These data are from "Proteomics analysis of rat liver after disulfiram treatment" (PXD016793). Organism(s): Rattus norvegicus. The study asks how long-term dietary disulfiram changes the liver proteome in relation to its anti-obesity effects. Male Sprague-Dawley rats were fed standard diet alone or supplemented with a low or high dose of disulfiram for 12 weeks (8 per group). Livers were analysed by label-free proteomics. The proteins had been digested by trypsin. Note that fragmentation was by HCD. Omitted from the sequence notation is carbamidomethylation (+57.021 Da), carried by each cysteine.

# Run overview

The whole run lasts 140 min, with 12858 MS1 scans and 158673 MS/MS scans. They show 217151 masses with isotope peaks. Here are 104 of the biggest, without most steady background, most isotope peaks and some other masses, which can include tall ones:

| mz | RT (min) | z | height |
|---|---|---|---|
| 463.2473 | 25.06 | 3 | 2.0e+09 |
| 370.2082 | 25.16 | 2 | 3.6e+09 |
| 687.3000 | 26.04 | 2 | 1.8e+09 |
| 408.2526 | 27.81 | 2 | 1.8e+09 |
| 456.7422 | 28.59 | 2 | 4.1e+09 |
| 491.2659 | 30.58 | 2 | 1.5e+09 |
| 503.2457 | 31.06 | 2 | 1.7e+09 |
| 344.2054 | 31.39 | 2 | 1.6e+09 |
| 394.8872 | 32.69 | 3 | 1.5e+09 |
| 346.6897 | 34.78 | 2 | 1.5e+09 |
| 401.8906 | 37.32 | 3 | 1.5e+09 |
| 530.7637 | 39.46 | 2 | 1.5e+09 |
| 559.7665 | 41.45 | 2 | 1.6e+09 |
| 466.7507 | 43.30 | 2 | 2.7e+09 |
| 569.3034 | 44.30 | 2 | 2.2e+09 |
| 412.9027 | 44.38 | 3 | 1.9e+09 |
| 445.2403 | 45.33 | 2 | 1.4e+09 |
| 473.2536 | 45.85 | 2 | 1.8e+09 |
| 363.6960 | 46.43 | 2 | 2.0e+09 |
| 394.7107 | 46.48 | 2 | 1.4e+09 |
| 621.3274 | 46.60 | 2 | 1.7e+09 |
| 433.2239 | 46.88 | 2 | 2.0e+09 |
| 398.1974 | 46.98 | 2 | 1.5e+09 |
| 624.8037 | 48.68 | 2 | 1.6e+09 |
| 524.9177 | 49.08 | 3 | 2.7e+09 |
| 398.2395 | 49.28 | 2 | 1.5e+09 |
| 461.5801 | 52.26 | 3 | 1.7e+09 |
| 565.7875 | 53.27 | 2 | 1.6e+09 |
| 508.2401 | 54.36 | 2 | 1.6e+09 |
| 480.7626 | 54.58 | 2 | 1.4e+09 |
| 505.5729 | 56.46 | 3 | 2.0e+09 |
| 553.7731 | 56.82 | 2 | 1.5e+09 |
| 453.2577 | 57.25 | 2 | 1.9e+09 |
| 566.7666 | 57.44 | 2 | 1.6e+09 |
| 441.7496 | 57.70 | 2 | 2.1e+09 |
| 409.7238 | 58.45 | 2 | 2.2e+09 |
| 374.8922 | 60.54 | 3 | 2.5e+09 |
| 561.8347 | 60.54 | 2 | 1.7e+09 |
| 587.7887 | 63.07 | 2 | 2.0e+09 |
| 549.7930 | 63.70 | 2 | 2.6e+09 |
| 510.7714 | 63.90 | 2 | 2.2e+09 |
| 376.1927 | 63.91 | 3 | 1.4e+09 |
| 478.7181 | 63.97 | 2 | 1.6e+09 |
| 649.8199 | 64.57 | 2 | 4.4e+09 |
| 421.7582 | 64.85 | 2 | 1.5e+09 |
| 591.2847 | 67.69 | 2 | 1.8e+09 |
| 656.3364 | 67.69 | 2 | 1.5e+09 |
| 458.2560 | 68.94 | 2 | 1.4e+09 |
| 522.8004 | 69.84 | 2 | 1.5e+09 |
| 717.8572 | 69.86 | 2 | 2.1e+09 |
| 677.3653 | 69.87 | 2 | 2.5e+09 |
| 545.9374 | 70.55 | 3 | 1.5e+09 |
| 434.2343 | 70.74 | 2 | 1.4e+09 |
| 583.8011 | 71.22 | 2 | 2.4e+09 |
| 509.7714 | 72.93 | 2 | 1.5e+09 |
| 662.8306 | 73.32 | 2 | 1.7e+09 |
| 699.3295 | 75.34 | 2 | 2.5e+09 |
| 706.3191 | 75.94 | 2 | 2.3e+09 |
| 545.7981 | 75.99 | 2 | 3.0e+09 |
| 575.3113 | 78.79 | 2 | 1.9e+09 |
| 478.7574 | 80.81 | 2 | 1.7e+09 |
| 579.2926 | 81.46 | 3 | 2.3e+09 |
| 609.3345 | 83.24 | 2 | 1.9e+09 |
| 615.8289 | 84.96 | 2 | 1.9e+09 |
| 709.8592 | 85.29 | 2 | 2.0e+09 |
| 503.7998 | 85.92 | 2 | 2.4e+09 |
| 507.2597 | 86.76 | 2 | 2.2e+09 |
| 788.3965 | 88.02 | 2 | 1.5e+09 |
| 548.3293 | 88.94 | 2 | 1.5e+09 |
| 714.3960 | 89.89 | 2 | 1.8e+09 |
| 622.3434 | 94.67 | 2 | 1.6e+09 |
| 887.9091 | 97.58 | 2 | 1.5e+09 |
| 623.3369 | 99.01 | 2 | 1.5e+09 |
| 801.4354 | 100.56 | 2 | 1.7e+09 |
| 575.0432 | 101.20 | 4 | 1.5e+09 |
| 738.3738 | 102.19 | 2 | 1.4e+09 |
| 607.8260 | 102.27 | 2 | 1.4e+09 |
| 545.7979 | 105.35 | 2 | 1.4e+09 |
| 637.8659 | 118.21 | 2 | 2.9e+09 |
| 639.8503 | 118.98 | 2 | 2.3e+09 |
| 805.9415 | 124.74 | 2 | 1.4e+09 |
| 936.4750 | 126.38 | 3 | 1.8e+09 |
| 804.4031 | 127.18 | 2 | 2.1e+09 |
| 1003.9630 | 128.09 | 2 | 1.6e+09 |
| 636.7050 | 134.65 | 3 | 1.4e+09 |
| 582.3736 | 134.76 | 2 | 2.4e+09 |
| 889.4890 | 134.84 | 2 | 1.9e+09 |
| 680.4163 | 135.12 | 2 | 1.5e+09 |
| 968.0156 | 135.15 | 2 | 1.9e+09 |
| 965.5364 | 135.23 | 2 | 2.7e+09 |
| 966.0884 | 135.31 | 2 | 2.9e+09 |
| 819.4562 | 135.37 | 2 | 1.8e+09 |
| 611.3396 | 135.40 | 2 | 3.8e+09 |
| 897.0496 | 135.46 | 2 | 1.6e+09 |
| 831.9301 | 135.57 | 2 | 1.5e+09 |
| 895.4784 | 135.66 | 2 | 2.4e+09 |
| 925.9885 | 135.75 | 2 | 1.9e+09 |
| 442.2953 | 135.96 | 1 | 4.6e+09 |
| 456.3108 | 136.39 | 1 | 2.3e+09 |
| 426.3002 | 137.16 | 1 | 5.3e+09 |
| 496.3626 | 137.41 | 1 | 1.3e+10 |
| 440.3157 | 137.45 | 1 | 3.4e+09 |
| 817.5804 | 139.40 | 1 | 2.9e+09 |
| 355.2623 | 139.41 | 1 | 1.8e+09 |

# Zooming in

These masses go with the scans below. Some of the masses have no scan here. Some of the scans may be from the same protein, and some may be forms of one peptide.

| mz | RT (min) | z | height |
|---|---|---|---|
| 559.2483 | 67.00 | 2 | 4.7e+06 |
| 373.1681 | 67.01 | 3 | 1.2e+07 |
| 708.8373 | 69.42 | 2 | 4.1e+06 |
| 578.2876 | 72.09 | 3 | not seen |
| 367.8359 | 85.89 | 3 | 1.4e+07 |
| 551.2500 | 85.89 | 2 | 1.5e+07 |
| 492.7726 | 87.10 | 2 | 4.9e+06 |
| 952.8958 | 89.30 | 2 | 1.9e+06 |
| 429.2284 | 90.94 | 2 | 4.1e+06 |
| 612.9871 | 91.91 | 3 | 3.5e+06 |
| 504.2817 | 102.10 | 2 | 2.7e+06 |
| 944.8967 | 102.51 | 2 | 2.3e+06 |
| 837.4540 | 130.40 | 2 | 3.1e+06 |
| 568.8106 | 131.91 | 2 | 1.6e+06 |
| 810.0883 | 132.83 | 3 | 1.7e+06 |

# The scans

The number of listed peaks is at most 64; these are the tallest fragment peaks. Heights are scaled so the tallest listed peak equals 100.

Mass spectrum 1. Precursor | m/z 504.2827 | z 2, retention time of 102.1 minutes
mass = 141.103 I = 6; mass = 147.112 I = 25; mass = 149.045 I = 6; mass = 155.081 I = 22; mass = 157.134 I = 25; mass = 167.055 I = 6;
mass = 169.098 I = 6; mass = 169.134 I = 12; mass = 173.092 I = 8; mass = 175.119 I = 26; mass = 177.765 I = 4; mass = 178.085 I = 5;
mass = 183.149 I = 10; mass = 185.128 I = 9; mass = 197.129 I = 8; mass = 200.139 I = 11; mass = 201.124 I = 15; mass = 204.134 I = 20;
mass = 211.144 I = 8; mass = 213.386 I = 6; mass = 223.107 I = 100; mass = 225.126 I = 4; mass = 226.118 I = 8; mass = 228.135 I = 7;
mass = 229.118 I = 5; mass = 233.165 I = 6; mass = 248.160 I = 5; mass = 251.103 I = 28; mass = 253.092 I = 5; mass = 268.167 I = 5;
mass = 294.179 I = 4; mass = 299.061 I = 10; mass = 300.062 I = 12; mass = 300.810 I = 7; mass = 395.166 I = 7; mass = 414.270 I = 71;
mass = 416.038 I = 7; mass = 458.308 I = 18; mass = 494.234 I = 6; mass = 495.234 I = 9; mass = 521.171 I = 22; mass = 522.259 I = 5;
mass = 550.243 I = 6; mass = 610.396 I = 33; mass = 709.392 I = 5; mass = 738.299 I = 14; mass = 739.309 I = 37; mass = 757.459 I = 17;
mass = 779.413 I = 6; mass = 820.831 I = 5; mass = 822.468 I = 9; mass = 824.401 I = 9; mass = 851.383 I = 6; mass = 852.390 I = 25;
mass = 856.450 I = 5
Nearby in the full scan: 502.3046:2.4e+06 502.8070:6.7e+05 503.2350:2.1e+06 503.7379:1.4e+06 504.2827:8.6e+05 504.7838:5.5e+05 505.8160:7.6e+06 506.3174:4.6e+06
Proposed peptide: SYFPVPIGK (75%)
Fragment matches:
mass = 141.103 I = 6 assignment = ?; mass = 147.112 I = 25 assignment = y1; mass = 149.045 I = 6 assignment = ?; mass = 155.081 I = 22 assignment = ?; mass = 157.134 I = 25 assignment = ?; mass = 167.055 I = 6 assignment = ?;
mass = 169.098 I = 6 assignment = ?; mass = 169.134 I = 12 assignment = ?; mass = 173.092 I = 8 assignment = ?; mass = 175.119 I = 26 assignment = ?; mass = 177.765 I = 4 assignment = ?; mass = 178.085 I = 5 assignment = ?;
mass = 183.149 I = 10 assignment = ?; mass = 185.128 I = 9 assignment = ?; mass = 197.129 I = 8 assignment = ?; mass = 200.139 I = 11 assignment = ?; mass = 201.124 I = 15 assignment = ?; mass = 204.134 I = 20 assignment = y2;
mass = 211.144 I = 8 assignment = ?; mass = 213.386 I = 6 assignment = ?; mass = 223.107 I = 100 assignment = a2; mass = 225.126 I = 4 assignment = ?; mass = 226.118 I = 8 assignment = ?; mass = 228.135 I = 7 assignment = ?;
mass = 229.118 I = 5 assignment = ?; mass = 233.165 I = 6 assignment = ?; mass = 248.160 I = 5 assignment = ?; mass = 251.103 I = 28 assignment = b2; mass = 253.092 I = 5 assignment = ?; mass = 268.167 I = 5 assignment = internal PIG;
mass = 294.179 I = 4 assignment = internal PVP; mass = 299.061 I = 10 assignment = ?; mass = 300.062 I = 12 assignment = ?; mass = 300.810 I = 7 assignment = ?; mass = 395.166 I = 7 assignment = ?; mass = 414.270 I = 71 assignment = y4;
mass = 416.038 I = 7 assignment = ?; mass = 458.308 I = 18 assignment = ?; mass = 494.234 I = 6 assignment = ?; mass = 495.234 I = 9 assignment = ?; mass = 521.171 I = 22 assignment = ?; mass = 522.259 I = 5 assignment = ?;
mass = 550.243 I = 6 assignment = ?; mass = 610.396 I = 33 assignment = y6; mass = 709.392 I = 5 assignment = ?; mass = 738.299 I = 14 assignment = ?; mass = 739.309 I = 37 assignment = ?; mass = 757.459 I = 17 assignment = y7;
mass = 779.413 I = 6 assignment = ?; mass = 820.831 I = 5 assignment = ?; mass = 822.468 I = 9 assignment = ?; mass = 824.401 I = 9 assignment = ?; mass = 851.383 I = 6 assignment = ?; mass = 852.390 I = 25 assignment = ?;
mass = 856.450 I = 5 assignment = ?

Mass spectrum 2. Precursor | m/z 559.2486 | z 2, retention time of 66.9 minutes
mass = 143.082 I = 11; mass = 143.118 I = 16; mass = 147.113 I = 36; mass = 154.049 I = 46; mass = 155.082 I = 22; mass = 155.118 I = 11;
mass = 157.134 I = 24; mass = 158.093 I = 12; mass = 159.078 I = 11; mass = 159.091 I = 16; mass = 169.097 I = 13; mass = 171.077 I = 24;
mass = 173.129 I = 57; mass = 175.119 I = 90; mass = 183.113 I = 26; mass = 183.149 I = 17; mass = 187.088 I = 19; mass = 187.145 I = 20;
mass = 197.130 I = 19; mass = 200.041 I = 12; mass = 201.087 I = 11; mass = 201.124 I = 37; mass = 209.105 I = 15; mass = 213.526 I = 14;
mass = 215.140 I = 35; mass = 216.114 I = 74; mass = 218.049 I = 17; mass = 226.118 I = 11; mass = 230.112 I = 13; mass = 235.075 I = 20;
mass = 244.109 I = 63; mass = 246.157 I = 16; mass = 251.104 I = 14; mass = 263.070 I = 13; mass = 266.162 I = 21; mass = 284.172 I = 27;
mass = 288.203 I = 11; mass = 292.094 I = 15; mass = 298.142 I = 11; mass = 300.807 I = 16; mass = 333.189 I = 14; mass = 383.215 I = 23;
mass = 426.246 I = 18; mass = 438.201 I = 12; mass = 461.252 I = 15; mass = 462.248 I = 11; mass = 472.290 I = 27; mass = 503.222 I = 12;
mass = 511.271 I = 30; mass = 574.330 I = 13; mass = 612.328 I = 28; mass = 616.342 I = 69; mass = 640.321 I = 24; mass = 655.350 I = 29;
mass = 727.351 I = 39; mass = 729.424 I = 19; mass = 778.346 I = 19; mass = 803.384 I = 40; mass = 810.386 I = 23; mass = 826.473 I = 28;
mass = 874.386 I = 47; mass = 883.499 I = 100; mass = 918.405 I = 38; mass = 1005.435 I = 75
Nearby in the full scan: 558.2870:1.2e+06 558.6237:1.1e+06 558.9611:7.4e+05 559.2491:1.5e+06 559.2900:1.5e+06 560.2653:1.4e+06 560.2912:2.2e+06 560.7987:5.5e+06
Proposed peptide: GWM[Oxidation]DWAAHK (99%)
Fragment matches:
mass = 143.082 I = 11 assignment = ?; mass = 143.118 I = 16 assignment = ?; mass = 147.113 I = 36 assignment = y1; mass = 154.049 I = 46 assignment = ?; mass = 155.082 I = 22 assignment = ?; mass = 155.118 I = 11 assignment = ?;
mass = 157.134 I = 24 assignment = ?; mass = 158.093 I = 12 assignment = ?; mass = 159.078 I = 11 assignment = ?; mass = 159.091 I = 16 assignment = immonium W; mass = 169.097 I = 13 assignment = ?; mass = 171.077 I = 24 assignment = ?;
mass = 173.129 I = 57 assignment = ?; mass = 175.119 I = 90 assignment = ?; mass = 183.113 I = 26 assignment = ?; mass = 183.149 I = 17 assignment = ?; mass = 187.088 I = 19 assignment = ?; mass = 187.145 I = 20 assignment = ?;
mass = 197.130 I = 19 assignment = ?; mass = 200.041 I = 12 assignment = ?; mass = 201.087 I = 11 assignment = ?; mass = 201.124 I = 37 assignment = ?; mass = 209.105 I = 15 assignment = ?; mass = 213.526 I = 14 assignment = ?;
mass = 215.140 I = 35 assignment = ?; mass = 216.114 I = 74 assignment = a2; mass = 218.049 I = 17 assignment = ?; mass = 226.118 I = 11 assignment = ?; mass = 230.112 I = 13 assignment = ?; mass = 235.075 I = 20 assignment = ?;
mass = 244.109 I = 63 assignment = b2; mass = 246.157 I = 16 assignment = ?; mass = 251.104 I = 14 assignment = ?; mass = 263.070 I = 13 assignment = ?; mass = 266.162 I = 21 assignment = y2-H2O; mass = 284.172 I = 27 assignment = y2;
mass = 288.203 I = 11 assignment = ?; mass = 292.094 I = 15 assignment = ?; mass = 298.142 I = 11 assignment = ?; mass = 300.807 I = 16 assignment = ?; mass = 333.189 I = 14 assignment = ?; mass = 383.215 I = 23 assignment = ?;
mass = 426.246 I = 18 assignment = y4; mass = 438.201 I = 12 assignment = ?; mass = 461.252 I = 15 assignment = ?; mass = 462.248 I = 11 assignment = ?; mass = 472.290 I = 27 assignment = ?; mass = 503.222 I = 12 assignment = ?;
mass = 511.271 I = 30 assignment = ?; mass = 574.330 I = 13 assignment = ?; mass = 612.328 I = 28 assignment = y5; mass = 616.342 I = 69 assignment = ?; mass = 640.321 I = 24 assignment = ?; mass = 655.350 I = 29 assignment = ?;
mass = 727.351 I = 39 assignment = y6; mass = 729.424 I = 19 assignment = ?; mass = 778.346 I = 19 assignment = ?; mass = 803.384 I = 40 assignment = ?; mass = 810.386 I = 23 assignment = y7-CH4SO; mass = 826.473 I = 28 assignment = ?;
mass = 874.386 I = 47 assignment = y7; mass = 883.499 I = 100 assignment = ?; mass = 918.405 I = 38 assignment = ?; mass = 1005.435 I = 75 assignment = ?

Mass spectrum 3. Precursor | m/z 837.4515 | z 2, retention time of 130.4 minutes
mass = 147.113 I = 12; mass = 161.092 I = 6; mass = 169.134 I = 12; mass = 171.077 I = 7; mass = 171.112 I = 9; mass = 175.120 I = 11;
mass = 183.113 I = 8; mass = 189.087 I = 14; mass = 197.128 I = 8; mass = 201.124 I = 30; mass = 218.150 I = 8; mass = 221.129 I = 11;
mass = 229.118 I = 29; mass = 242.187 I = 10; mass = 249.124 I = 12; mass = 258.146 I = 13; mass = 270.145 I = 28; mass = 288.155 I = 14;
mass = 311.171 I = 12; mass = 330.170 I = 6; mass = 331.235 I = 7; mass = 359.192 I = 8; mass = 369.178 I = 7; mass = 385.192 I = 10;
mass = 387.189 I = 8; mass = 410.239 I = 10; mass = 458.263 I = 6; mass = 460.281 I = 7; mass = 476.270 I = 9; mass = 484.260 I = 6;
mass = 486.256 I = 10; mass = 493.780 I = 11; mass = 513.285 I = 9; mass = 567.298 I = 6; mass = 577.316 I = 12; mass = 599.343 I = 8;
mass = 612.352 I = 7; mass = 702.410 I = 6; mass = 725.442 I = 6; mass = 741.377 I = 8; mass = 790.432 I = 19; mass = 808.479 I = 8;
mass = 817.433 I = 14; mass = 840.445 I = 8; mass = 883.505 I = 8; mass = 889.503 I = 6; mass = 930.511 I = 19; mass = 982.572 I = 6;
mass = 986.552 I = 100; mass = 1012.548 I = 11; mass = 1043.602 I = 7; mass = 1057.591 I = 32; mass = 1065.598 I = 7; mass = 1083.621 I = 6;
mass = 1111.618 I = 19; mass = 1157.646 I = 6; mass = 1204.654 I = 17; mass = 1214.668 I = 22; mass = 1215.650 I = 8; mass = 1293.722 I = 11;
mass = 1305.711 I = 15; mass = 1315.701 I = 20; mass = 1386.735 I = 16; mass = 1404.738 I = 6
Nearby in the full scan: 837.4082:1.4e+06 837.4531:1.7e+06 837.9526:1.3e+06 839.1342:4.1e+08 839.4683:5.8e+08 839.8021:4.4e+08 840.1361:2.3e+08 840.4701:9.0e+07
Proposed peptide: TSVATGNLLDLEELAK (99%)
Fragment matches:
mass = 147.113 I = 12 assignment = y1; mass = 161.092 I = 6 assignment = a2; mass = 169.134 I = 12 assignment = ?; mass = 171.077 I = 7 assignment = b2-H2O; mass = 171.112 I = 9 assignment = ?; mass = 175.120 I = 11 assignment = ?;
mass = 183.113 I = 8 assignment = ?; mass = 189.087 I = 14 assignment = b2; mass = 197.128 I = 8 assignment = ?; mass = 201.124 I = 30 assignment = y2-NH3; mass = 218.150 I = 8 assignment = y2; mass = 221.129 I = 11 assignment = ?;
mass = 229.118 I = 29 assignment = ?; mass = 242.187 I = 10 assignment = ?; mass = 249.124 I = 12 assignment = ?; mass = 258.146 I = 13 assignment = internal SVA; mass = 270.145 I = 28 assignment = b3-H2O; mass = 288.155 I = 14 assignment = b3;
mass = 311.171 I = 12 assignment = ?; mass = 330.170 I = 6 assignment = ?; mass = 331.235 I = 7 assignment = y3; mass = 359.192 I = 8 assignment = b4; mass = 369.178 I = 7 assignment = ?; mass = 385.192 I = 10 assignment = ?;
mass = 387.189 I = 8 assignment = ?; mass = 410.239 I = 10 assignment = ?; mass = 458.263 I = 6 assignment = ?; mass = 460.281 I = 7 assignment = y4; mass = 476.270 I = 9 assignment = ?; mass = 484.260 I = 6 assignment = ?;
mass = 486.256 I = 10 assignment = ?; mass = 493.780 I = 11 assignment = ?; mass = 513.285 I = 9 assignment = ?; mass = 567.298 I = 6 assignment = ?; mass = 577.316 I = 12 assignment = ?; mass = 599.343 I = 8 assignment = ?;
mass = 612.352 I = 7 assignment = ?; mass = 702.410 I = 6 assignment = y6; mass = 725.442 I = 6 assignment = ?; mass = 741.377 I = 8 assignment = ?; mass = 790.432 I = 19 assignment = ?; mass = 808.479 I = 8 assignment = ?;
mass = 817.433 I = 14 assignment = y7; mass = 840.445 I = 8 assignment = b9-NH3; mass = 883.505 I = 8 assignment = ?; mass = 889.503 I = 6 assignment = ?; mass = 930.511 I = 19 assignment = y8; mass = 982.572 I = 6 assignment = ?;
mass = 986.552 I = 100 assignment = ?; mass = 1012.548 I = 11 assignment = ?; mass = 1043.602 I = 7 assignment = y9; mass = 1057.591 I = 32 assignment = ?; mass = 1065.598 I = 7 assignment = ?; mass = 1083.621 I = 6 assignment = ?;
mass = 1111.618 I = 19 assignment = ?; mass = 1157.646 I = 6 assignment = y10; mass = 1204.654 I = 17 assignment = ?; mass = 1214.668 I = 22 assignment = y11; mass = 1215.650 I = 8 assignment = ?; mass = 1293.722 I = 11 assignment = ?;
mass = 1305.711 I = 15 assignment = ?; mass = 1315.701 I = 20 assignment = y12; mass = 1386.735 I = 16 assignment = y13; mass = 1404.738 I = 6 assignment = ?

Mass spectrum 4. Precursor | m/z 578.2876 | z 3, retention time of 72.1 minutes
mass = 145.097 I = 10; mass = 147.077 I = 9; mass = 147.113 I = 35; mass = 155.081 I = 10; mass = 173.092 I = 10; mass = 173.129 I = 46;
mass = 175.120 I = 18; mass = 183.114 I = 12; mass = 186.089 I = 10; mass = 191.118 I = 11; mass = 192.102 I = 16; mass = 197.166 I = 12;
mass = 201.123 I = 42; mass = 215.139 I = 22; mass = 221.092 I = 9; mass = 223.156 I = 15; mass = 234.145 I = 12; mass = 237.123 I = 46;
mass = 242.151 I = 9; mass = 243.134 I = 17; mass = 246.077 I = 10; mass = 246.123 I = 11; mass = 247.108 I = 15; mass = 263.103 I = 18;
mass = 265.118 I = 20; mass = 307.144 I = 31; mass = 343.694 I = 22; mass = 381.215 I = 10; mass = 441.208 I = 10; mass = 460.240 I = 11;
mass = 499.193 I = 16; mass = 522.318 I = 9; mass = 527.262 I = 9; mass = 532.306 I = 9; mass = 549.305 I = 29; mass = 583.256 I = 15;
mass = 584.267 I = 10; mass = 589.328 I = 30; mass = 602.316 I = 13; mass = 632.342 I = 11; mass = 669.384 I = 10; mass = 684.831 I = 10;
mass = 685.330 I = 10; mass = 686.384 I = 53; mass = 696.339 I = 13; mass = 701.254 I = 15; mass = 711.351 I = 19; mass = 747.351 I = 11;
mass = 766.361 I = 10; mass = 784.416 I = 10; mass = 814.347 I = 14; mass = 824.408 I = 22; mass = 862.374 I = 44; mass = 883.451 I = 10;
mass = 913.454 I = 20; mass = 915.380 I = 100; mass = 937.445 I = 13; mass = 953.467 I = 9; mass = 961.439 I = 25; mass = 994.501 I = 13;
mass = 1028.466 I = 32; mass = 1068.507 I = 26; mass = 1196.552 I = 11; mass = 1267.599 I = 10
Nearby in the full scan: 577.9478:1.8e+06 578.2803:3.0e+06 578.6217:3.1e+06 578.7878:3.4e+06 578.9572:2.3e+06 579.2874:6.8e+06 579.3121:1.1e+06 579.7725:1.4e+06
Proposed peptide: VTYTAQDEIKFECK via the M+1 peak (90%)
Fragment matches:
mass = 145.097 I = 10 assignment = ?; mass = 147.077 I = 9 assignment = ?; mass = 147.113 I = 35 assignment = y1; mass = 155.081 I = 10 assignment = ?; mass = 173.092 I = 10 assignment = ?; mass = 173.129 I = 46 assignment = a2;
mass = 175.120 I = 18 assignment = ?; mass = 183.114 I = 12 assignment = b2-H2O; mass = 186.089 I = 10 assignment = ?; mass = 191.118 I = 11 assignment = ?; mass = 192.102 I = 16 assignment = ?; mass = 197.166 I = 12 assignment = ?;
mass = 201.123 I = 42 assignment = b2; mass = 215.139 I = 22 assignment = ?; mass = 221.092 I = 9 assignment = ?; mass = 223.156 I = 15 assignment = ?; mass = 234.145 I = 12 assignment = ?; mass = 237.123 I = 46 assignment = ?;
mass = 242.151 I = 9 assignment = ?; mass = 243.134 I = 17 assignment = ?; mass = 246.077 I = 10 assignment = ?; mass = 246.123 I = 11 assignment = ?; mass = 247.108 I = 15 assignment = ?; mass = 263.103 I = 18 assignment = ?;
mass = 265.118 I = 20 assignment = ?; mass = 307.144 I = 31 assignment = y2; mass = 343.694 I = 22 assignment = ?; mass = 381.215 I = 10 assignment = ?; mass = 441.208 I = 10 assignment = ?; mass = 460.240 I = 11 assignment = ?;
mass = 499.193 I = 16 assignment = ?; mass = 522.318 I = 9 assignment = ?; mass = 527.262 I = 9 assignment = ?; mass = 532.306 I = 9 assignment = ?; mass = 549.305 I = 29 assignment = ?; mass = 583.256 I = 15 assignment = y4;
mass = 584.267 I = 10 assignment = ?; mass = 589.328 I = 30 assignment = ?; mass = 602.316 I = 13 assignment = ?; mass = 632.342 I = 11 assignment = ?; mass = 669.384 I = 10 assignment = ?; mass = 684.831 I = 10 assignment = y11^2+;
mass = 685.330 I = 10 assignment = y11^2+ M+1; mass = 686.384 I = 53 assignment = ?; mass = 696.339 I = 13 assignment = ?; mass = 701.254 I = 15 assignment = ?; mass = 711.351 I = 19 assignment = y5; mass = 747.351 I = 11 assignment = ?;
mass = 766.361 I = 10 assignment = y12^2+; mass = 784.416 I = 10 assignment = ?; mass = 814.347 I = 14 assignment = ?; mass = 824.408 I = 22 assignment = ?; mass = 862.374 I = 44 assignment = ?; mass = 883.451 I = 10 assignment = ?;
mass = 913.454 I = 20 assignment = ?; mass = 915.380 I = 100 assignment = ?; mass = 937.445 I = 13 assignment = ?; mass = 953.467 I = 9 assignment = y7; mass = 961.439 I = 25 assignment = ?; mass = 994.501 I = 13 assignment = ?;
mass = 1028.466 I = 32 assignment = ?; mass = 1068.507 I = 26 assignment = y8; mass = 1196.552 I = 11 assignment = y9; mass = 1267.599 I = 10 assignment = y10

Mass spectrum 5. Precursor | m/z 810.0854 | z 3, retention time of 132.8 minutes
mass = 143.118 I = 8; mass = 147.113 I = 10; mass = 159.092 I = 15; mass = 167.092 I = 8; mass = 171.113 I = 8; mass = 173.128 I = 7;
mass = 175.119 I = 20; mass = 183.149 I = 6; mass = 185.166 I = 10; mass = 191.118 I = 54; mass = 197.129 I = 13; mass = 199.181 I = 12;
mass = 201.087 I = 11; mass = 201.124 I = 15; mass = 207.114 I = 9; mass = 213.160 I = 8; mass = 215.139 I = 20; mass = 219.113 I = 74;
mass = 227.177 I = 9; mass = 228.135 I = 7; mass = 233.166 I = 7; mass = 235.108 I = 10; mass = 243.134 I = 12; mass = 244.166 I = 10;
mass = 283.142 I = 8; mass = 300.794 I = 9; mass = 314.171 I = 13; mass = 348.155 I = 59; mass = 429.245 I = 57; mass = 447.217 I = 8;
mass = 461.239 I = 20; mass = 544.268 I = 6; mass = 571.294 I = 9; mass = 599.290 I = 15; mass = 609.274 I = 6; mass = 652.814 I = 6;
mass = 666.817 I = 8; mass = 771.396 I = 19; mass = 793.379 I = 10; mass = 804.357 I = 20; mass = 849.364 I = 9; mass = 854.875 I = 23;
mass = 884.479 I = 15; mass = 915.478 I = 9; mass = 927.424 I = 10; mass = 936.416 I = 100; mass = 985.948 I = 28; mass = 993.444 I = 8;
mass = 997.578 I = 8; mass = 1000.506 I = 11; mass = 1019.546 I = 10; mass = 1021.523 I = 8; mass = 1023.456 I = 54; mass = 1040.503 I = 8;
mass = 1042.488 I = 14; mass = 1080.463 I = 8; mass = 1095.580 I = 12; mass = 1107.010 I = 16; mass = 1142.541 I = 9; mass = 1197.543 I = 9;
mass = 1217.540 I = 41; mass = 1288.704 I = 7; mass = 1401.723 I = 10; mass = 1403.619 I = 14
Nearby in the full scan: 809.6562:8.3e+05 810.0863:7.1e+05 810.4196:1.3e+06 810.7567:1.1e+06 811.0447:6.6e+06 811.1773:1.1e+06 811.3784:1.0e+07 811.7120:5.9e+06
Proposed peptide: unknown

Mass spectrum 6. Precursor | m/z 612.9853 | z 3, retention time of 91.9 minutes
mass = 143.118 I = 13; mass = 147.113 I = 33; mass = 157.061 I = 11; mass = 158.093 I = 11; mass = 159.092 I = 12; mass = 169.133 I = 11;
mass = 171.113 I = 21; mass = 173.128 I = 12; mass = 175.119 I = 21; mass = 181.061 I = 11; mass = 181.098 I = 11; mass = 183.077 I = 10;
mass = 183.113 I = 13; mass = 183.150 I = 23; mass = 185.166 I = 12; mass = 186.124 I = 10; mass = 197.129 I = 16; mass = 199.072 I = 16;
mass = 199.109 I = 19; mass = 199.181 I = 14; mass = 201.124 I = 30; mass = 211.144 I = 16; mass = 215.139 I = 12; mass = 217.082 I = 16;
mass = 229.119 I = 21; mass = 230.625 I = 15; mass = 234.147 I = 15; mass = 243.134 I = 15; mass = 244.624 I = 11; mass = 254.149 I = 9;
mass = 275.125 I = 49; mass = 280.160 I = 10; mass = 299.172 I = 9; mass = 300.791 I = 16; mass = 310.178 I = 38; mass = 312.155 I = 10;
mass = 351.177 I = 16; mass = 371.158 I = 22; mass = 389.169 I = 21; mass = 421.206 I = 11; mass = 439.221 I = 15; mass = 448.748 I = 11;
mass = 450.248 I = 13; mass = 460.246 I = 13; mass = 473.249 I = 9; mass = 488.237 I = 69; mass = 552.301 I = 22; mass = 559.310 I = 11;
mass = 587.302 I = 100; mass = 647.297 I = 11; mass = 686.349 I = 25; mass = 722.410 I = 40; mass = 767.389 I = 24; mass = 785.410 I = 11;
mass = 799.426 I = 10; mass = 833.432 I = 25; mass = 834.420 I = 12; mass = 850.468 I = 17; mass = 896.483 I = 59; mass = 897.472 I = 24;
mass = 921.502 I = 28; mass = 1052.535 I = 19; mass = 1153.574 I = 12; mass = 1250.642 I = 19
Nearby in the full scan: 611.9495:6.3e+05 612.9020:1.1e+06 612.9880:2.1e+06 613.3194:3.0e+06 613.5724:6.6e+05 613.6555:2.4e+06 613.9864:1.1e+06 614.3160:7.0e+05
Proposed peptide: HHNVVPTMAQGILEYK (99%)
Fragment matches:
mass = 143.118 I = 13 assignment = internal GI-CO; mass = 147.113 I = 33 assignment = y1; mass = 157.061 I = 11 assignment = ?; mass = 158.093 I = 11 assignment = ?; mass = 159.092 I = 12 assignment = ?; mass = 169.133 I = 11 assignment = internal VP-CO;
mass = 171.113 I = 21 assignment = internal GI; mass = 173.128 I = 12 assignment = ?; mass = 175.119 I = 21 assignment = ?; mass = 181.061 I = 11 assignment = ?; mass = 181.098 I = 11 assignment = internal PT-H2O; mass = 183.077 I = 10 assignment = ?;
mass = 183.113 I = 13 assignment = ?; mass = 183.150 I = 23 assignment = ?; mass = 185.166 I = 12 assignment = ?; mass = 186.124 I = 10 assignment = ?; mass = 197.129 I = 16 assignment = internal VP; mass = 199.072 I = 16 assignment = ?;
mass = 199.109 I = 19 assignment = internal PT; mass = 199.181 I = 14 assignment = ?; mass = 201.124 I = 30 assignment = ?; mass = 211.144 I = 16 assignment = ?; mass = 215.139 I = 12 assignment = internal LE-CO; mass = 217.082 I = 16 assignment = ?;
mass = 229.119 I = 21 assignment = ?; mass = 230.625 I = 15 assignment = ?; mass = 234.147 I = 15 assignment = ?; mass = 243.134 I = 15 assignment = internal LE; mass = 244.624 I = 11 assignment = b4^2+; mass = 254.149 I = 9 assignment = ?;
mass = 275.125 I = 49 assignment = b2; mass = 280.160 I = 10 assignment = ?; mass = 299.172 I = 9 assignment = internal QGI; mass = 300.791 I = 16 assignment = ?; mass = 310.178 I = 38 assignment = y2; mass = 312.155 I = 10 assignment = ?;
mass = 351.177 I = 16 assignment = internal HNV; mass = 371.158 I = 22 assignment = b3-H2O; mass = 389.169 I = 21 assignment = b3; mass = 421.206 I = 11 assignment = y3-H2O; mass = 439.221 I = 15 assignment = y3; mass = 448.748 I = 11 assignment = ?;
mass = 450.248 I = 13 assignment = internal HNVV; mass = 460.246 I = 13 assignment = a4; mass = 473.249 I = 9 assignment = ?; mass = 488.237 I = 69 assignment = b4; mass = 552.301 I = 22 assignment = y4; mass = 559.310 I = 11 assignment = a5;
mass = 587.302 I = 100 assignment = b5; mass = 647.297 I = 11 assignment = ?; mass = 686.349 I = 25 assignment = ?; mass = 722.410 I = 40 assignment = y6; mass = 767.389 I = 24 assignment = b7-H2O; mass = 785.410 I = 11 assignment = b7;
mass = 799.426 I = 10 assignment = ?; mass = 833.432 I = 25 assignment = y7-NH3; mass = 834.420 I = 12 assignment = ?; mass = 850.468 I = 17 assignment = y7; mass = 896.483 I = 59 assignment = ?; mass = 897.472 I = 24 assignment = ?;
mass = 921.502 I = 28 assignment = y8; mass = 1052.535 I = 19 assignment = y9; mass = 1153.574 I = 12 assignment = y10; mass = 1250.642 I = 19 assignment = y11

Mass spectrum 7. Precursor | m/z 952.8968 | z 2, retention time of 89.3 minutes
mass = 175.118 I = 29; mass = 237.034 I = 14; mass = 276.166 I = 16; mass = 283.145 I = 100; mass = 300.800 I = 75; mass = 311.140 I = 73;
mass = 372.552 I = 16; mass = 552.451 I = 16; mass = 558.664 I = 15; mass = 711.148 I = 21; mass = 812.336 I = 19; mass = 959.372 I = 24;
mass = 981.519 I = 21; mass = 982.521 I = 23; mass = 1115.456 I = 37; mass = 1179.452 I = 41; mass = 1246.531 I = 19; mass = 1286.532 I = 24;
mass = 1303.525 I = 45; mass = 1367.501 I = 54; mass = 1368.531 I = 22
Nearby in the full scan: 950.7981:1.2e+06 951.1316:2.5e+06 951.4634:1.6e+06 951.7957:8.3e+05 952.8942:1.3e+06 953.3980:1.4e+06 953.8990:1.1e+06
Proposed peptide: YFVQGMGYM[Oxidation]ASSCMTR (90%)
Fragment matches:
mass = 175.118 I = 29 assignment = y1; mass = 237.034 I = 14 assignment = ?; mass = 276.166 I = 16 assignment = y2; mass = 283.145 I = 100 assignment = a2; mass = 300.800 I = 75 assignment = ?; mass = 311.140 I = 73 assignment = b2;
mass = 372.552 I = 16 assignment = ?; mass = 552.451 I = 16 assignment = ?; mass = 558.664 I = 15 assignment = ?; mass = 711.148 I = 21 assignment = ?; mass = 812.336 I = 19 assignment = y7; mass = 959.372 I = 24 assignment = y8;
mass = 981.519 I = 21 assignment = ?; mass = 982.521 I = 23 assignment = ?; mass = 1115.456 I = 37 assignment = y10-CH4SO; mass = 1179.452 I = 41 assignment = y10; mass = 1246.531 I = 19 assignment = ?; mass = 1286.532 I = 24 assignment = ?;
mass = 1303.525 I = 45 assignment = y12-CH4SO; mass = 1367.501 I = 54 assignment = y12; mass = 1368.531 I = 22 assignment = ?

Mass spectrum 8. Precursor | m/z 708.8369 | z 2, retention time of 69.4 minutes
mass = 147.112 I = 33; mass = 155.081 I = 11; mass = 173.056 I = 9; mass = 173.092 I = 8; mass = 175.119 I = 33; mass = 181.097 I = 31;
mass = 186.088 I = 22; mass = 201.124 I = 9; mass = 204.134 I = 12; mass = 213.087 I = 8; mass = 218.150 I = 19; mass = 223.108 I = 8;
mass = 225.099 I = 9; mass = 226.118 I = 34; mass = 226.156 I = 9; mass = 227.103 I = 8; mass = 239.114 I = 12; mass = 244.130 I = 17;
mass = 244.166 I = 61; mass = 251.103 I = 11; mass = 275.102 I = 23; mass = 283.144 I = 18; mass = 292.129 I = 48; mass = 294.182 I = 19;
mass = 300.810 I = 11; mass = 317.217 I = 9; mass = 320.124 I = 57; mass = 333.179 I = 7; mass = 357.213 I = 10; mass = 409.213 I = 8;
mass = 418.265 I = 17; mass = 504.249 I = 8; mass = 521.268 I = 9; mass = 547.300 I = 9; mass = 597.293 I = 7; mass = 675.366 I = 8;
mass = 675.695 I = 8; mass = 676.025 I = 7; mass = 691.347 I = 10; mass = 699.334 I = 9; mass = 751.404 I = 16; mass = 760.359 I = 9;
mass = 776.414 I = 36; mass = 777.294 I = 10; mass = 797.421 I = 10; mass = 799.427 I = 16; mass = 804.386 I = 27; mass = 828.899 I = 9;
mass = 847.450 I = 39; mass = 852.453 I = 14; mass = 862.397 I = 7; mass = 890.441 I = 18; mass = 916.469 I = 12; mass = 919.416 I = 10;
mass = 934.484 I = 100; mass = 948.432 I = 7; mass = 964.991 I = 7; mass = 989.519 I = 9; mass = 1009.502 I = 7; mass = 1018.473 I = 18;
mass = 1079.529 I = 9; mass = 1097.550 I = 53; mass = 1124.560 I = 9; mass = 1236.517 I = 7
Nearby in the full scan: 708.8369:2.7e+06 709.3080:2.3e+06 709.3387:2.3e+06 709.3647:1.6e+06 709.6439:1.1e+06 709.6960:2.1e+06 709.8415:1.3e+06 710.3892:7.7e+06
Proposed peptide: DGFYSATQETVAK (99%)
Fragment matches:
mass = 147.112 I = 33 assignment = y1; mass = 155.081 I = 11 assignment = ?; mass = 173.056 I = 9 assignment = b2; mass = 173.092 I = 8 assignment = ?; mass = 175.119 I = 33 assignment = ?; mass = 181.097 I = 31 assignment = ?;
mass = 186.088 I = 22 assignment = ?; mass = 201.124 I = 9 assignment = y2-NH3; mass = 204.134 I = 12 assignment = ?; mass = 213.087 I = 8 assignment = ?; mass = 218.150 I = 19 assignment = y2; mass = 223.108 I = 8 assignment = internal YS-CO;
mass = 225.099 I = 9 assignment = ?; mass = 226.118 I = 34 assignment = ?; mass = 226.156 I = 9 assignment = ?; mass = 227.103 I = 8 assignment = ?; mass = 239.114 I = 12 assignment = ?; mass = 244.130 I = 17 assignment = ?;
mass = 244.166 I = 61 assignment = ?; mass = 251.103 I = 11 assignment = internal YS; mass = 275.102 I = 23 assignment = ?; mass = 283.144 I = 18 assignment = ?; mass = 292.129 I = 48 assignment = a3; mass = 294.182 I = 19 assignment = ?;
mass = 300.810 I = 11 assignment = ?; mass = 317.217 I = 9 assignment = y3; mass = 320.124 I = 57 assignment = b3; mass = 333.179 I = 7 assignment = ?; mass = 357.213 I = 10 assignment = ?; mass = 409.213 I = 8 assignment = ?;
mass = 418.265 I = 17 assignment = y4; mass = 504.249 I = 8 assignment = ?; mass = 521.268 I = 9 assignment = ?; mass = 547.300 I = 9 assignment = ?; mass = 597.293 I = 7 assignment = ?; mass = 675.366 I = 8 assignment = y6;
mass = 675.695 I = 8 assignment = ?; mass = 676.025 I = 7 assignment = ?; mass = 691.347 I = 10 assignment = ?; mass = 699.334 I = 9 assignment = ?; mass = 751.404 I = 16 assignment = ?; mass = 760.359 I = 9 assignment = ?;
mass = 776.414 I = 36 assignment = y7; mass = 777.294 I = 10 assignment = ?; mass = 797.421 I = 10 assignment = ?; mass = 799.427 I = 16 assignment = ?; mass = 804.386 I = 27 assignment = ?; mass = 828.899 I = 9 assignment = ?;
mass = 847.450 I = 39 assignment = y8; mass = 852.453 I = 14 assignment = ?; mass = 862.397 I = 7 assignment = ?; mass = 890.441 I = 18 assignment = ?; mass = 916.469 I = 12 assignment = y9-H2O; mass = 919.416 I = 10 assignment = ?;
mass = 934.484 I = 100 assignment = y9; mass = 948.432 I = 7 assignment = ?; mass = 964.991 I = 7 assignment = ?; mass = 989.519 I = 9 assignment = ?; mass = 1009.502 I = 7 assignment = ?; mass = 1018.473 I = 18 assignment = ?;
mass = 1079.529 I = 9 assignment = y10-H2O; mass = 1097.550 I = 53 assignment = y10; mass = 1124.560 I = 9 assignment = ?; mass = 1236.517 I = 7 assignment = ?
Apparently also in the isolation window: ATALLHSAEDQHTYNVTVR (3+, m/z 709.36): b2 173.092, y1 175.119, b3 244.130, b4 357.213, y6 751.404, y7 852.453, y8 989.519

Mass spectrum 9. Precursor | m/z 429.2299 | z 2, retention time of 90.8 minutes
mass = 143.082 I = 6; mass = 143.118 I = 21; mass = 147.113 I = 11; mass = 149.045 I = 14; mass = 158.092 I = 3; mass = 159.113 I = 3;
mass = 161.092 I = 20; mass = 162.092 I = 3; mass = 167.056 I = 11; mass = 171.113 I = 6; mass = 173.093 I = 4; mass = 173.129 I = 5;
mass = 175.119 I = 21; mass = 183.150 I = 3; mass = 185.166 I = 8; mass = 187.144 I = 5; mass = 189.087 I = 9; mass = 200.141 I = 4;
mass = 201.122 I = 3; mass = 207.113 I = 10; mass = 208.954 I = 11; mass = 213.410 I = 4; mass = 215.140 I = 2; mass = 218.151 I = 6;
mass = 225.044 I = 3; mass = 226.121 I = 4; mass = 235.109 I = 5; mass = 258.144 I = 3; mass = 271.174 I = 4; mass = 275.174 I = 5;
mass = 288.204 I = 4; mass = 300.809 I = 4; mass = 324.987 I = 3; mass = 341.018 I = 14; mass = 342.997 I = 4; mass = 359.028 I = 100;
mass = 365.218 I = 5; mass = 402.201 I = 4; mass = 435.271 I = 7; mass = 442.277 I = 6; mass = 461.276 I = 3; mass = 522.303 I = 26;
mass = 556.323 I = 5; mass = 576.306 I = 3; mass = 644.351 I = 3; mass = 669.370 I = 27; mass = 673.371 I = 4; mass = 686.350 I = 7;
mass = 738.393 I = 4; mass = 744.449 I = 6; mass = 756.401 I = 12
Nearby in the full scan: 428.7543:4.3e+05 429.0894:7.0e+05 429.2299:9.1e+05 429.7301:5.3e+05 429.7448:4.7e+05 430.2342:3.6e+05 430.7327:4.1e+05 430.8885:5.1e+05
Proposed peptide: TSFSFLR (99%)
Fragment matches:
mass = 143.082 I = 6 assignment = ?; mass = 143.118 I = 21 assignment = ?; mass = 147.113 I = 11 assignment = ?; mass = 149.045 I = 14 assignment = ?; mass = 158.092 I = 3 assignment = y1-NH3; mass = 159.113 I = 3 assignment = ?;
mass = 161.092 I = 20 assignment = a2; mass = 162.092 I = 3 assignment = ?; mass = 167.056 I = 11 assignment = ?; mass = 171.113 I = 6 assignment = ?; mass = 173.093 I = 4 assignment = ?; mass = 173.129 I = 5 assignment = ?;
mass = 175.119 I = 21 assignment = y1; mass = 183.150 I = 3 assignment = ?; mass = 185.166 I = 8 assignment = ?; mass = 187.144 I = 5 assignment = ?; mass = 189.087 I = 9 assignment = b2; mass = 200.141 I = 4 assignment = ?;
mass = 201.122 I = 3 assignment = ?; mass = 207.113 I = 10 assignment = ?; mass = 208.954 I = 11 assignment = ?; mass = 213.410 I = 4 assignment = ?; mass = 215.140 I = 2 assignment = ?; mass = 218.151 I = 6 assignment = ?;
mass = 225.044 I = 3 assignment = ?; mass = 226.121 I = 4 assignment = ?; mass = 235.109 I = 5 assignment = ?; mass = 258.144 I = 3 assignment = ?; mass = 271.174 I = 4 assignment = y2-NH3; mass = 275.174 I = 5 assignment = ?;
mass = 288.204 I = 4 assignment = y2; mass = 300.809 I = 4 assignment = ?; mass = 324.987 I = 3 assignment = ?; mass = 341.018 I = 14 assignment = ?; mass = 342.997 I = 4 assignment = ?; mass = 359.028 I = 100 assignment = ?;
mass = 365.218 I = 5 assignment = ?; mass = 402.201 I = 4 assignment = ?; mass = 435.271 I = 7 assignment = y3; mass = 442.277 I = 6 assignment = ?; mass = 461.276 I = 3 assignment = ?; mass = 522.303 I = 26 assignment = y4;
mass = 556.323 I = 5 assignment = ?; mass = 576.306 I = 3 assignment = ?; mass = 644.351 I = 3 assignment = ?; mass = 669.370 I = 27 assignment = y5; mass = 673.371 I = 4 assignment = ?; mass = 686.350 I = 7 assignment = ?;
mass = 738.393 I = 4 assignment = y6-H2O; mass = 744.449 I = 6 assignment = ?; mass = 756.401 I = 12 assignment = y6

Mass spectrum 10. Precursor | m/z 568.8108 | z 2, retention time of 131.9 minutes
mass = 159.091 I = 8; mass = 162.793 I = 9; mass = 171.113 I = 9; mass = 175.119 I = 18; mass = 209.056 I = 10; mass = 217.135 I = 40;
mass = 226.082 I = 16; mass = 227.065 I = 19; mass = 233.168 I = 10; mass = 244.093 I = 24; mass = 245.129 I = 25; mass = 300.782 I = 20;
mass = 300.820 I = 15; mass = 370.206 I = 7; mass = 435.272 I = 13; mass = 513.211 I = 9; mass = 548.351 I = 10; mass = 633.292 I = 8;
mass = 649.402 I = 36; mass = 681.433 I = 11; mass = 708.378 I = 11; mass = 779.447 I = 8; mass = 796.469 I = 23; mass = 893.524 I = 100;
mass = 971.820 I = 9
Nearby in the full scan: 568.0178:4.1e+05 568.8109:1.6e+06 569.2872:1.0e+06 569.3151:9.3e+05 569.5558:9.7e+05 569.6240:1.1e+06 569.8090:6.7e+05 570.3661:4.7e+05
Proposed peptide: DQPFTILFR (99%)
Fragment matches:
mass = 159.091 I = 8 assignment = ?; mass = 162.793 I = 9 assignment = ?; mass = 171.113 I = 9 assignment = ?; mass = 175.119 I = 18 assignment = y1; mass = 209.056 I = 10 assignment = ?; mass = 217.135 I = 40 assignment = internal PF-CO;
mass = 226.082 I = 16 assignment = b2-H2O; mass = 227.065 I = 19 assignment = b2-NH3; mass = 233.168 I = 10 assignment = ?; mass = 244.093 I = 24 assignment = b2; mass = 245.129 I = 25 assignment = internal PF; mass = 300.782 I = 20 assignment = ?;
mass = 300.820 I = 15 assignment = ?; mass = 370.206 I = 7 assignment = ?; mass = 435.272 I = 13 assignment = y3; mass = 513.211 I = 9 assignment = ?; mass = 548.351 I = 10 assignment = y4; mass = 633.292 I = 8 assignment = ?;
mass = 649.402 I = 36 assignment = y5; mass = 681.433 I = 11 assignment = ?; mass = 708.378 I = 11 assignment = ?; mass = 779.447 I = 8 assignment = y6-NH3; mass = 796.469 I = 23 assignment = y6; mass = 893.524 I = 100 assignment = y7;
mass = 971.820 I = 9 assignment = ?

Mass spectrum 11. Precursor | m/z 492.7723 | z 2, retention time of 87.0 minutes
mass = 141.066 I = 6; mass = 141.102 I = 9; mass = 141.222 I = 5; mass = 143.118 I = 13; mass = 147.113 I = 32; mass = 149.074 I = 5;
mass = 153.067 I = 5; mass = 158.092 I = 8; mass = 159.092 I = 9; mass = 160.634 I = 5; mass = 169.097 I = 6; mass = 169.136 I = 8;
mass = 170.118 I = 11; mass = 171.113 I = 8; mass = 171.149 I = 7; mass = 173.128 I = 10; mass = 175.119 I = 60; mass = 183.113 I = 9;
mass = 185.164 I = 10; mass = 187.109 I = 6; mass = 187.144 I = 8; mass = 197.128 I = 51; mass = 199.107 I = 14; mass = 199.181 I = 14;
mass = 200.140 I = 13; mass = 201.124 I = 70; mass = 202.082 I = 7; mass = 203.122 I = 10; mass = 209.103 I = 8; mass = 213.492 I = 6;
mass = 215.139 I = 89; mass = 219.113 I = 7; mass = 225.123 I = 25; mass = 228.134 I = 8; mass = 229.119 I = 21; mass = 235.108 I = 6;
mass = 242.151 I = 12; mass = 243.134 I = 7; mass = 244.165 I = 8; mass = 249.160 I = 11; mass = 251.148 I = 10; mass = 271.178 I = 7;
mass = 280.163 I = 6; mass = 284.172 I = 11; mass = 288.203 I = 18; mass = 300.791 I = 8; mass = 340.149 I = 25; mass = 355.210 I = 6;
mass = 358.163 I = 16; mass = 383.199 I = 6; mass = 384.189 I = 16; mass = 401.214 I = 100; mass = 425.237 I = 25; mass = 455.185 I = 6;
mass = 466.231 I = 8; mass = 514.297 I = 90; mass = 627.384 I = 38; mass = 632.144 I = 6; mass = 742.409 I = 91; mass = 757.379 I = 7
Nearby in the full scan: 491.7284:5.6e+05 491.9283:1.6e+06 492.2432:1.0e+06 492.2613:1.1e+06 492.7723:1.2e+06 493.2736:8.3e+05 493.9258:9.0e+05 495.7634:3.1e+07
Proposed peptide: EIDILPER (98%)
Fragment matches:
mass = 141.066 I = 6 assignment = ?; mass = 141.102 I = 9 assignment = ?; mass = 141.222 I = 5 assignment = ?; mass = 143.118 I = 13 assignment = ?; mass = 147.113 I = 32 assignment = ?; mass = 149.074 I = 5 assignment = ?;
mass = 153.067 I = 5 assignment = ?; mass = 158.092 I = 8 assignment = y1-NH3; mass = 159.092 I = 9 assignment = ?; mass = 160.634 I = 5 assignment = ?; mass = 169.097 I = 6 assignment = ?; mass = 169.136 I = 8 assignment = ?;
mass = 170.118 I = 11 assignment = ?; mass = 171.113 I = 8 assignment = ?; mass = 171.149 I = 7 assignment = ?; mass = 173.128 I = 10 assignment = ?; mass = 175.119 I = 60 assignment = y1; mass = 183.113 I = 9 assignment = ?;
mass = 185.164 I = 10 assignment = ?; mass = 187.109 I = 6 assignment = ?; mass = 187.144 I = 8 assignment = ?; mass = 197.128 I = 51 assignment = ?; mass = 199.107 I = 14 assignment = ?; mass = 199.181 I = 14 assignment = ?;
mass = 200.140 I = 13 assignment = ?; mass = 201.124 I = 70 assignment = internal ID-CO; mass = 202.082 I = 7 assignment = ?; mass = 203.122 I = 10 assignment = ?; mass = 209.103 I = 8 assignment = ?; mass = 213.492 I = 6 assignment = ?;
mass = 215.139 I = 89 assignment = a2; mass = 219.113 I = 7 assignment = ?; mass = 225.123 I = 25 assignment = b2-H2O; mass = 228.134 I = 8 assignment = ?; mass = 229.119 I = 21 assignment = internal ID; mass = 235.108 I = 6 assignment = ?;
mass = 242.151 I = 12 assignment = ?; mass = 243.134 I = 7 assignment = b2; mass = 244.165 I = 8 assignment = ?; mass = 249.160 I = 11 assignment = ?; mass = 251.148 I = 10 assignment = ?; mass = 271.178 I = 7 assignment = ?;
mass = 280.163 I = 6 assignment = ?; mass = 284.172 I = 11 assignment = ?; mass = 288.203 I = 18 assignment = ?; mass = 300.791 I = 8 assignment = ?; mass = 340.149 I = 25 assignment = b3-H2O; mass = 355.210 I = 6 assignment = ?;
mass = 358.163 I = 16 assignment = b3; mass = 383.199 I = 6 assignment = ?; mass = 384.189 I = 16 assignment = y3-NH3; mass = 401.214 I = 100 assignment = y3; mass = 425.237 I = 25 assignment = ?; mass = 455.185 I = 6 assignment = ?;
mass = 466.231 I = 8 assignment = ?; mass = 514.297 I = 90 assignment = y4; mass = 627.384 I = 38 assignment = y5; mass = 632.144 I = 6 assignment = ?; mass = 742.409 I = 91 assignment = y6; mass = 757.379 I = 7 assignment = ?

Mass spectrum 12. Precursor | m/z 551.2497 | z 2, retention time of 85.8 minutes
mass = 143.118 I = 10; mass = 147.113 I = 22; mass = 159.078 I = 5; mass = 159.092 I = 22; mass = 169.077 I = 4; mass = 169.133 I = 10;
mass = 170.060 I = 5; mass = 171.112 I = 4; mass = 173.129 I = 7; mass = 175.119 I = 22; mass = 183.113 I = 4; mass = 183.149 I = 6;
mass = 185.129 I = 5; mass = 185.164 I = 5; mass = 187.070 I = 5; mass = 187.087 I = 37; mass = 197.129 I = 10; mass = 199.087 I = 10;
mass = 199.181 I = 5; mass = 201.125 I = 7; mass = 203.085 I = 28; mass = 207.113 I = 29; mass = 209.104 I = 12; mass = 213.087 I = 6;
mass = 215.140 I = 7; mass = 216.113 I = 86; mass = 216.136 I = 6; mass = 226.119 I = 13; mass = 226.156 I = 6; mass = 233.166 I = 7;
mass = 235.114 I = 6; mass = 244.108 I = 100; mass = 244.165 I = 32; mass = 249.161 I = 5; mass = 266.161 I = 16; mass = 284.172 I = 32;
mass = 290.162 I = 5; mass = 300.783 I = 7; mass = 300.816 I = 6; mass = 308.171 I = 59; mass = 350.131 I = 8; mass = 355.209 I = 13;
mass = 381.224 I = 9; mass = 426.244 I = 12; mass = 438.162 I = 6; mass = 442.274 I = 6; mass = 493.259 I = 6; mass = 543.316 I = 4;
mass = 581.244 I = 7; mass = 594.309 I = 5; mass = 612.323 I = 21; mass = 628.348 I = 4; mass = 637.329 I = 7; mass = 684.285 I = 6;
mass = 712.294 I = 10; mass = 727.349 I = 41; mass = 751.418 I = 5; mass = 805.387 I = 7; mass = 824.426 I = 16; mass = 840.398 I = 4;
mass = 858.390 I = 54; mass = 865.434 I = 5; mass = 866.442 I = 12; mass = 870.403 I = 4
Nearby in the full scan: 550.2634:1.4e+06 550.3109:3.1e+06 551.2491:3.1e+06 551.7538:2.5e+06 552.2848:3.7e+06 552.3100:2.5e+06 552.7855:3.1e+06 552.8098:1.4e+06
Against scan 2, this peptide measures about 16.00 Da lighter. Recurring here: that scan's b2, y1, y2, y4, y5 and y6. Moved by the same mass: that scan's y7 to 858.390.
Proposed peptide: GWMDWAAHK (99%)
Fragment matches:
mass = 143.118 I = 10 assignment = ?; mass = 147.113 I = 22 assignment = y1; mass = 159.078 I = 5 assignment = ?; mass = 159.092 I = 22 assignment = immonium W; mass = 169.077 I = 4 assignment = ?; mass = 169.133 I = 10 assignment = ?;
mass = 170.060 I = 5 assignment = ?; mass = 171.112 I = 4 assignment = ?; mass = 173.129 I = 7 assignment = ?; mass = 175.119 I = 22 assignment = ?; mass = 183.113 I = 4 assignment = ?; mass = 183.149 I = 6 assignment = ?;
mass = 185.129 I = 5 assignment = ?; mass = 185.164 I = 5 assignment = ?; mass = 187.070 I = 5 assignment = ?; mass = 187.087 I = 37 assignment = ?; mass = 197.129 I = 10 assignment = ?; mass = 199.087 I = 10 assignment = ?;
mass = 199.181 I = 5 assignment = ?; mass = 201.125 I = 7 assignment = ?; mass = 203.085 I = 28 assignment = ?; mass = 207.113 I = 29 assignment = ?; mass = 209.104 I = 12 assignment = internal AH; mass = 213.087 I = 6 assignment = ?;
mass = 215.140 I = 7 assignment = ?; mass = 216.113 I = 86 assignment = a2; mass = 216.136 I = 6 assignment = ?; mass = 226.119 I = 13 assignment = ?; mass = 226.156 I = 6 assignment = ?; mass = 233.166 I = 7 assignment = ?;
mass = 235.114 I = 6 assignment = ?; mass = 244.108 I = 100 assignment = b2; mass = 244.165 I = 32 assignment = ?; mass = 249.161 I = 5 assignment = ?; mass = 266.161 I = 16 assignment = y2-H2O; mass = 284.172 I = 32 assignment = y2;
mass = 290.162 I = 5 assignment = ?; mass = 300.783 I = 7 assignment = ?; mass = 300.816 I = 6 assignment = ?; mass = 308.171 I = 59 assignment = ?; mass = 350.131 I = 8 assignment = ?; mass = 355.209 I = 13 assignment = y3;
mass = 381.224 I = 9 assignment = ?; mass = 426.244 I = 12 assignment = y4; mass = 438.162 I = 6 assignment = ?; mass = 442.274 I = 6 assignment = ?; mass = 493.259 I = 6 assignment = ?; mass = 543.316 I = 4 assignment = ?;
mass = 581.244 I = 7 assignment = ?; mass = 594.309 I = 5 assignment = ?; mass = 612.323 I = 21 assignment = y5; mass = 628.348 I = 4 assignment = ?; mass = 637.329 I = 7 assignment = ?; mass = 684.285 I = 6 assignment = ?;
mass = 712.294 I = 10 assignment = ?; mass = 727.349 I = 41 assignment = y6; mass = 751.418 I = 5 assignment = ?; mass = 805.387 I = 7 assignment = ?; mass = 824.426 I = 16 assignment = ?; mass = 840.398 I = 4 assignment = ?;
mass = 858.390 I = 54 assignment = y7; mass = 865.434 I = 5 assignment = ?; mass = 866.442 I = 12 assignment = ?; mass = 870.403 I = 4 assignment = ?

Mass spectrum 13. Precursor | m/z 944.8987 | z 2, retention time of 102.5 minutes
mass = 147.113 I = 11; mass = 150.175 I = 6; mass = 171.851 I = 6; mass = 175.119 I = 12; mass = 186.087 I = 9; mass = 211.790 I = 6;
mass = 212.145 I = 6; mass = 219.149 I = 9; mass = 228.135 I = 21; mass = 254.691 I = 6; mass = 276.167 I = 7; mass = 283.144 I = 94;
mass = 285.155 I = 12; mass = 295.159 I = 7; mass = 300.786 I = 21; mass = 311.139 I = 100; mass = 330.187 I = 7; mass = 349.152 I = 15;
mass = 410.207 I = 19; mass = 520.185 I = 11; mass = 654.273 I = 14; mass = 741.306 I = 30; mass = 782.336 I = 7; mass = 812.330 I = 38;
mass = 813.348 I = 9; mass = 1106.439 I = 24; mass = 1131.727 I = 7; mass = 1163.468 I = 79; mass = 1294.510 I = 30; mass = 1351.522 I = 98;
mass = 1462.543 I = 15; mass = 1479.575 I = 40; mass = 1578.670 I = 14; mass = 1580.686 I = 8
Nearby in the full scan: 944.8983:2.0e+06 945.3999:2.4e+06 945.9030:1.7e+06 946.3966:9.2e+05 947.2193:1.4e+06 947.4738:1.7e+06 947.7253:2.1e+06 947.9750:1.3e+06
Against scan 7, the neutral mass is about 16.00 Da lighter. Shared peaks include that scan's b2, y1, y2 and y7. Shifted by that mass: that scan's y10 to 1163.468, y12 to 1351.522.
Proposed peptide: YFVQGMGYMASSCMTR (99%)
Fragment matches:
mass = 147.113 I = 11 assignment = ?; mass = 150.175 I = 6 assignment = ?; mass = 171.851 I = 6 assignment = ?; mass = 175.119 I = 12 assignment = y1; mass = 186.087 I = 9 assignment = internal QG; mass = 211.790 I = 6 assignment = ?;
mass = 212.145 I = 6 assignment = ?; mass = 219.149 I = 9 assignment = ?; mass = 228.135 I = 21 assignment = internal VQ; mass = 254.691 I = 6 assignment = ?; mass = 276.167 I = 7 assignment = y2; mass = 283.144 I = 94 assignment = a2;
mass = 285.155 I = 12 assignment = internal VQG; mass = 295.159 I = 7 assignment = ?; mass = 300.786 I = 21 assignment = ?; mass = 311.139 I = 100 assignment = b2; mass = 330.187 I = 7 assignment = ?; mass = 349.152 I = 15 assignment = ?;
mass = 410.207 I = 19 assignment = b3; mass = 520.185 I = 11 assignment = ?; mass = 654.273 I = 14 assignment = y5; mass = 741.306 I = 30 assignment = y6; mass = 782.336 I = 7 assignment = ?; mass = 812.330 I = 38 assignment = y7;
mass = 813.348 I = 9 assignment = ?; mass = 1106.439 I = 24 assignment = y9; mass = 1131.727 I = 7 assignment = ?; mass = 1163.468 I = 79 assignment = y10; mass = 1294.510 I = 30 assignment = y11; mass = 1351.522 I = 98 assignment = y12;
mass = 1462.543 I = 15 assignment = y13-NH3; mass = 1479.575 I = 40 assignment = y13; mass = 1578.670 I = 14 assignment = y14; mass = 1580.686 I = 8 assignment = ?

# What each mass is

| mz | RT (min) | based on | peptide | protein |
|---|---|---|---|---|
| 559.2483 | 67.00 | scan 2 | GWM[Oxidation]DWAAHK | Ndrg2 |
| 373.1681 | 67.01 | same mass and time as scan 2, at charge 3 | GWM[Oxidation]DWAAHK | Ndrg2 |
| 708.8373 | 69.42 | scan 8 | DGFYSATQETVAK | Cfhr2 |
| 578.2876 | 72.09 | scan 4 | VTYTAQDEIKFECK via the M+1 peak | Cfhr2 |
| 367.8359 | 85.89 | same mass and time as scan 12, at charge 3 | GWMDWAAHK | Ndrg2 |
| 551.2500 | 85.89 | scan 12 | GWMDWAAHK | Ndrg2 |
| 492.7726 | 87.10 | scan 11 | EIDILPER | Pdk4 |
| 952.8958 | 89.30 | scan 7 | YFVQGMGYM[Oxidation]ASSCMTR | Ndrg2 |
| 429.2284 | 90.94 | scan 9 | TSFSFLR | Pdk4 |
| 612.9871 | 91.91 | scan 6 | HHNVVPTMAQGILEYK | Pdk4 |
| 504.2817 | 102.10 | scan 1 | SYFPVPIGK (uncertain) | Cfhr2, if the peptide is right |
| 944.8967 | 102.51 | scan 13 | YFVQGMGYMASSCMTR | Ndrg2 |
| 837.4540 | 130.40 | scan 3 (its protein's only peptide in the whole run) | TSVATGNLLDLEELAK | Ldlrap1 (rests on one peptide) |
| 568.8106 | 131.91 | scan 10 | DQPFTILFR | Fbln5 |
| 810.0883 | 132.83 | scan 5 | unlabelled | - |

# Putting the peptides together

- Scans 2, 7, 12 and 13: 2 peptides of Protein NDRG2 (Ndrg2, Q8VBU2). These scans cover residues 177-185 and 309-324 of its 371 residues.
- Scans 4 and 8: 2 peptides of Complement factor H-related 2 (Cfhr2, A0A8I6ATZ0). These scans cover residues 348-374 of its 693 residues. Scan 1 may belong here too.
- Scans 6, 9 and 11: 3 peptides of Protein-serine/threonine kinase (Pdk4, A0A8I6GLB7). These scans cover residues 52-58, 71-78 and 127-142 of its 415 residues.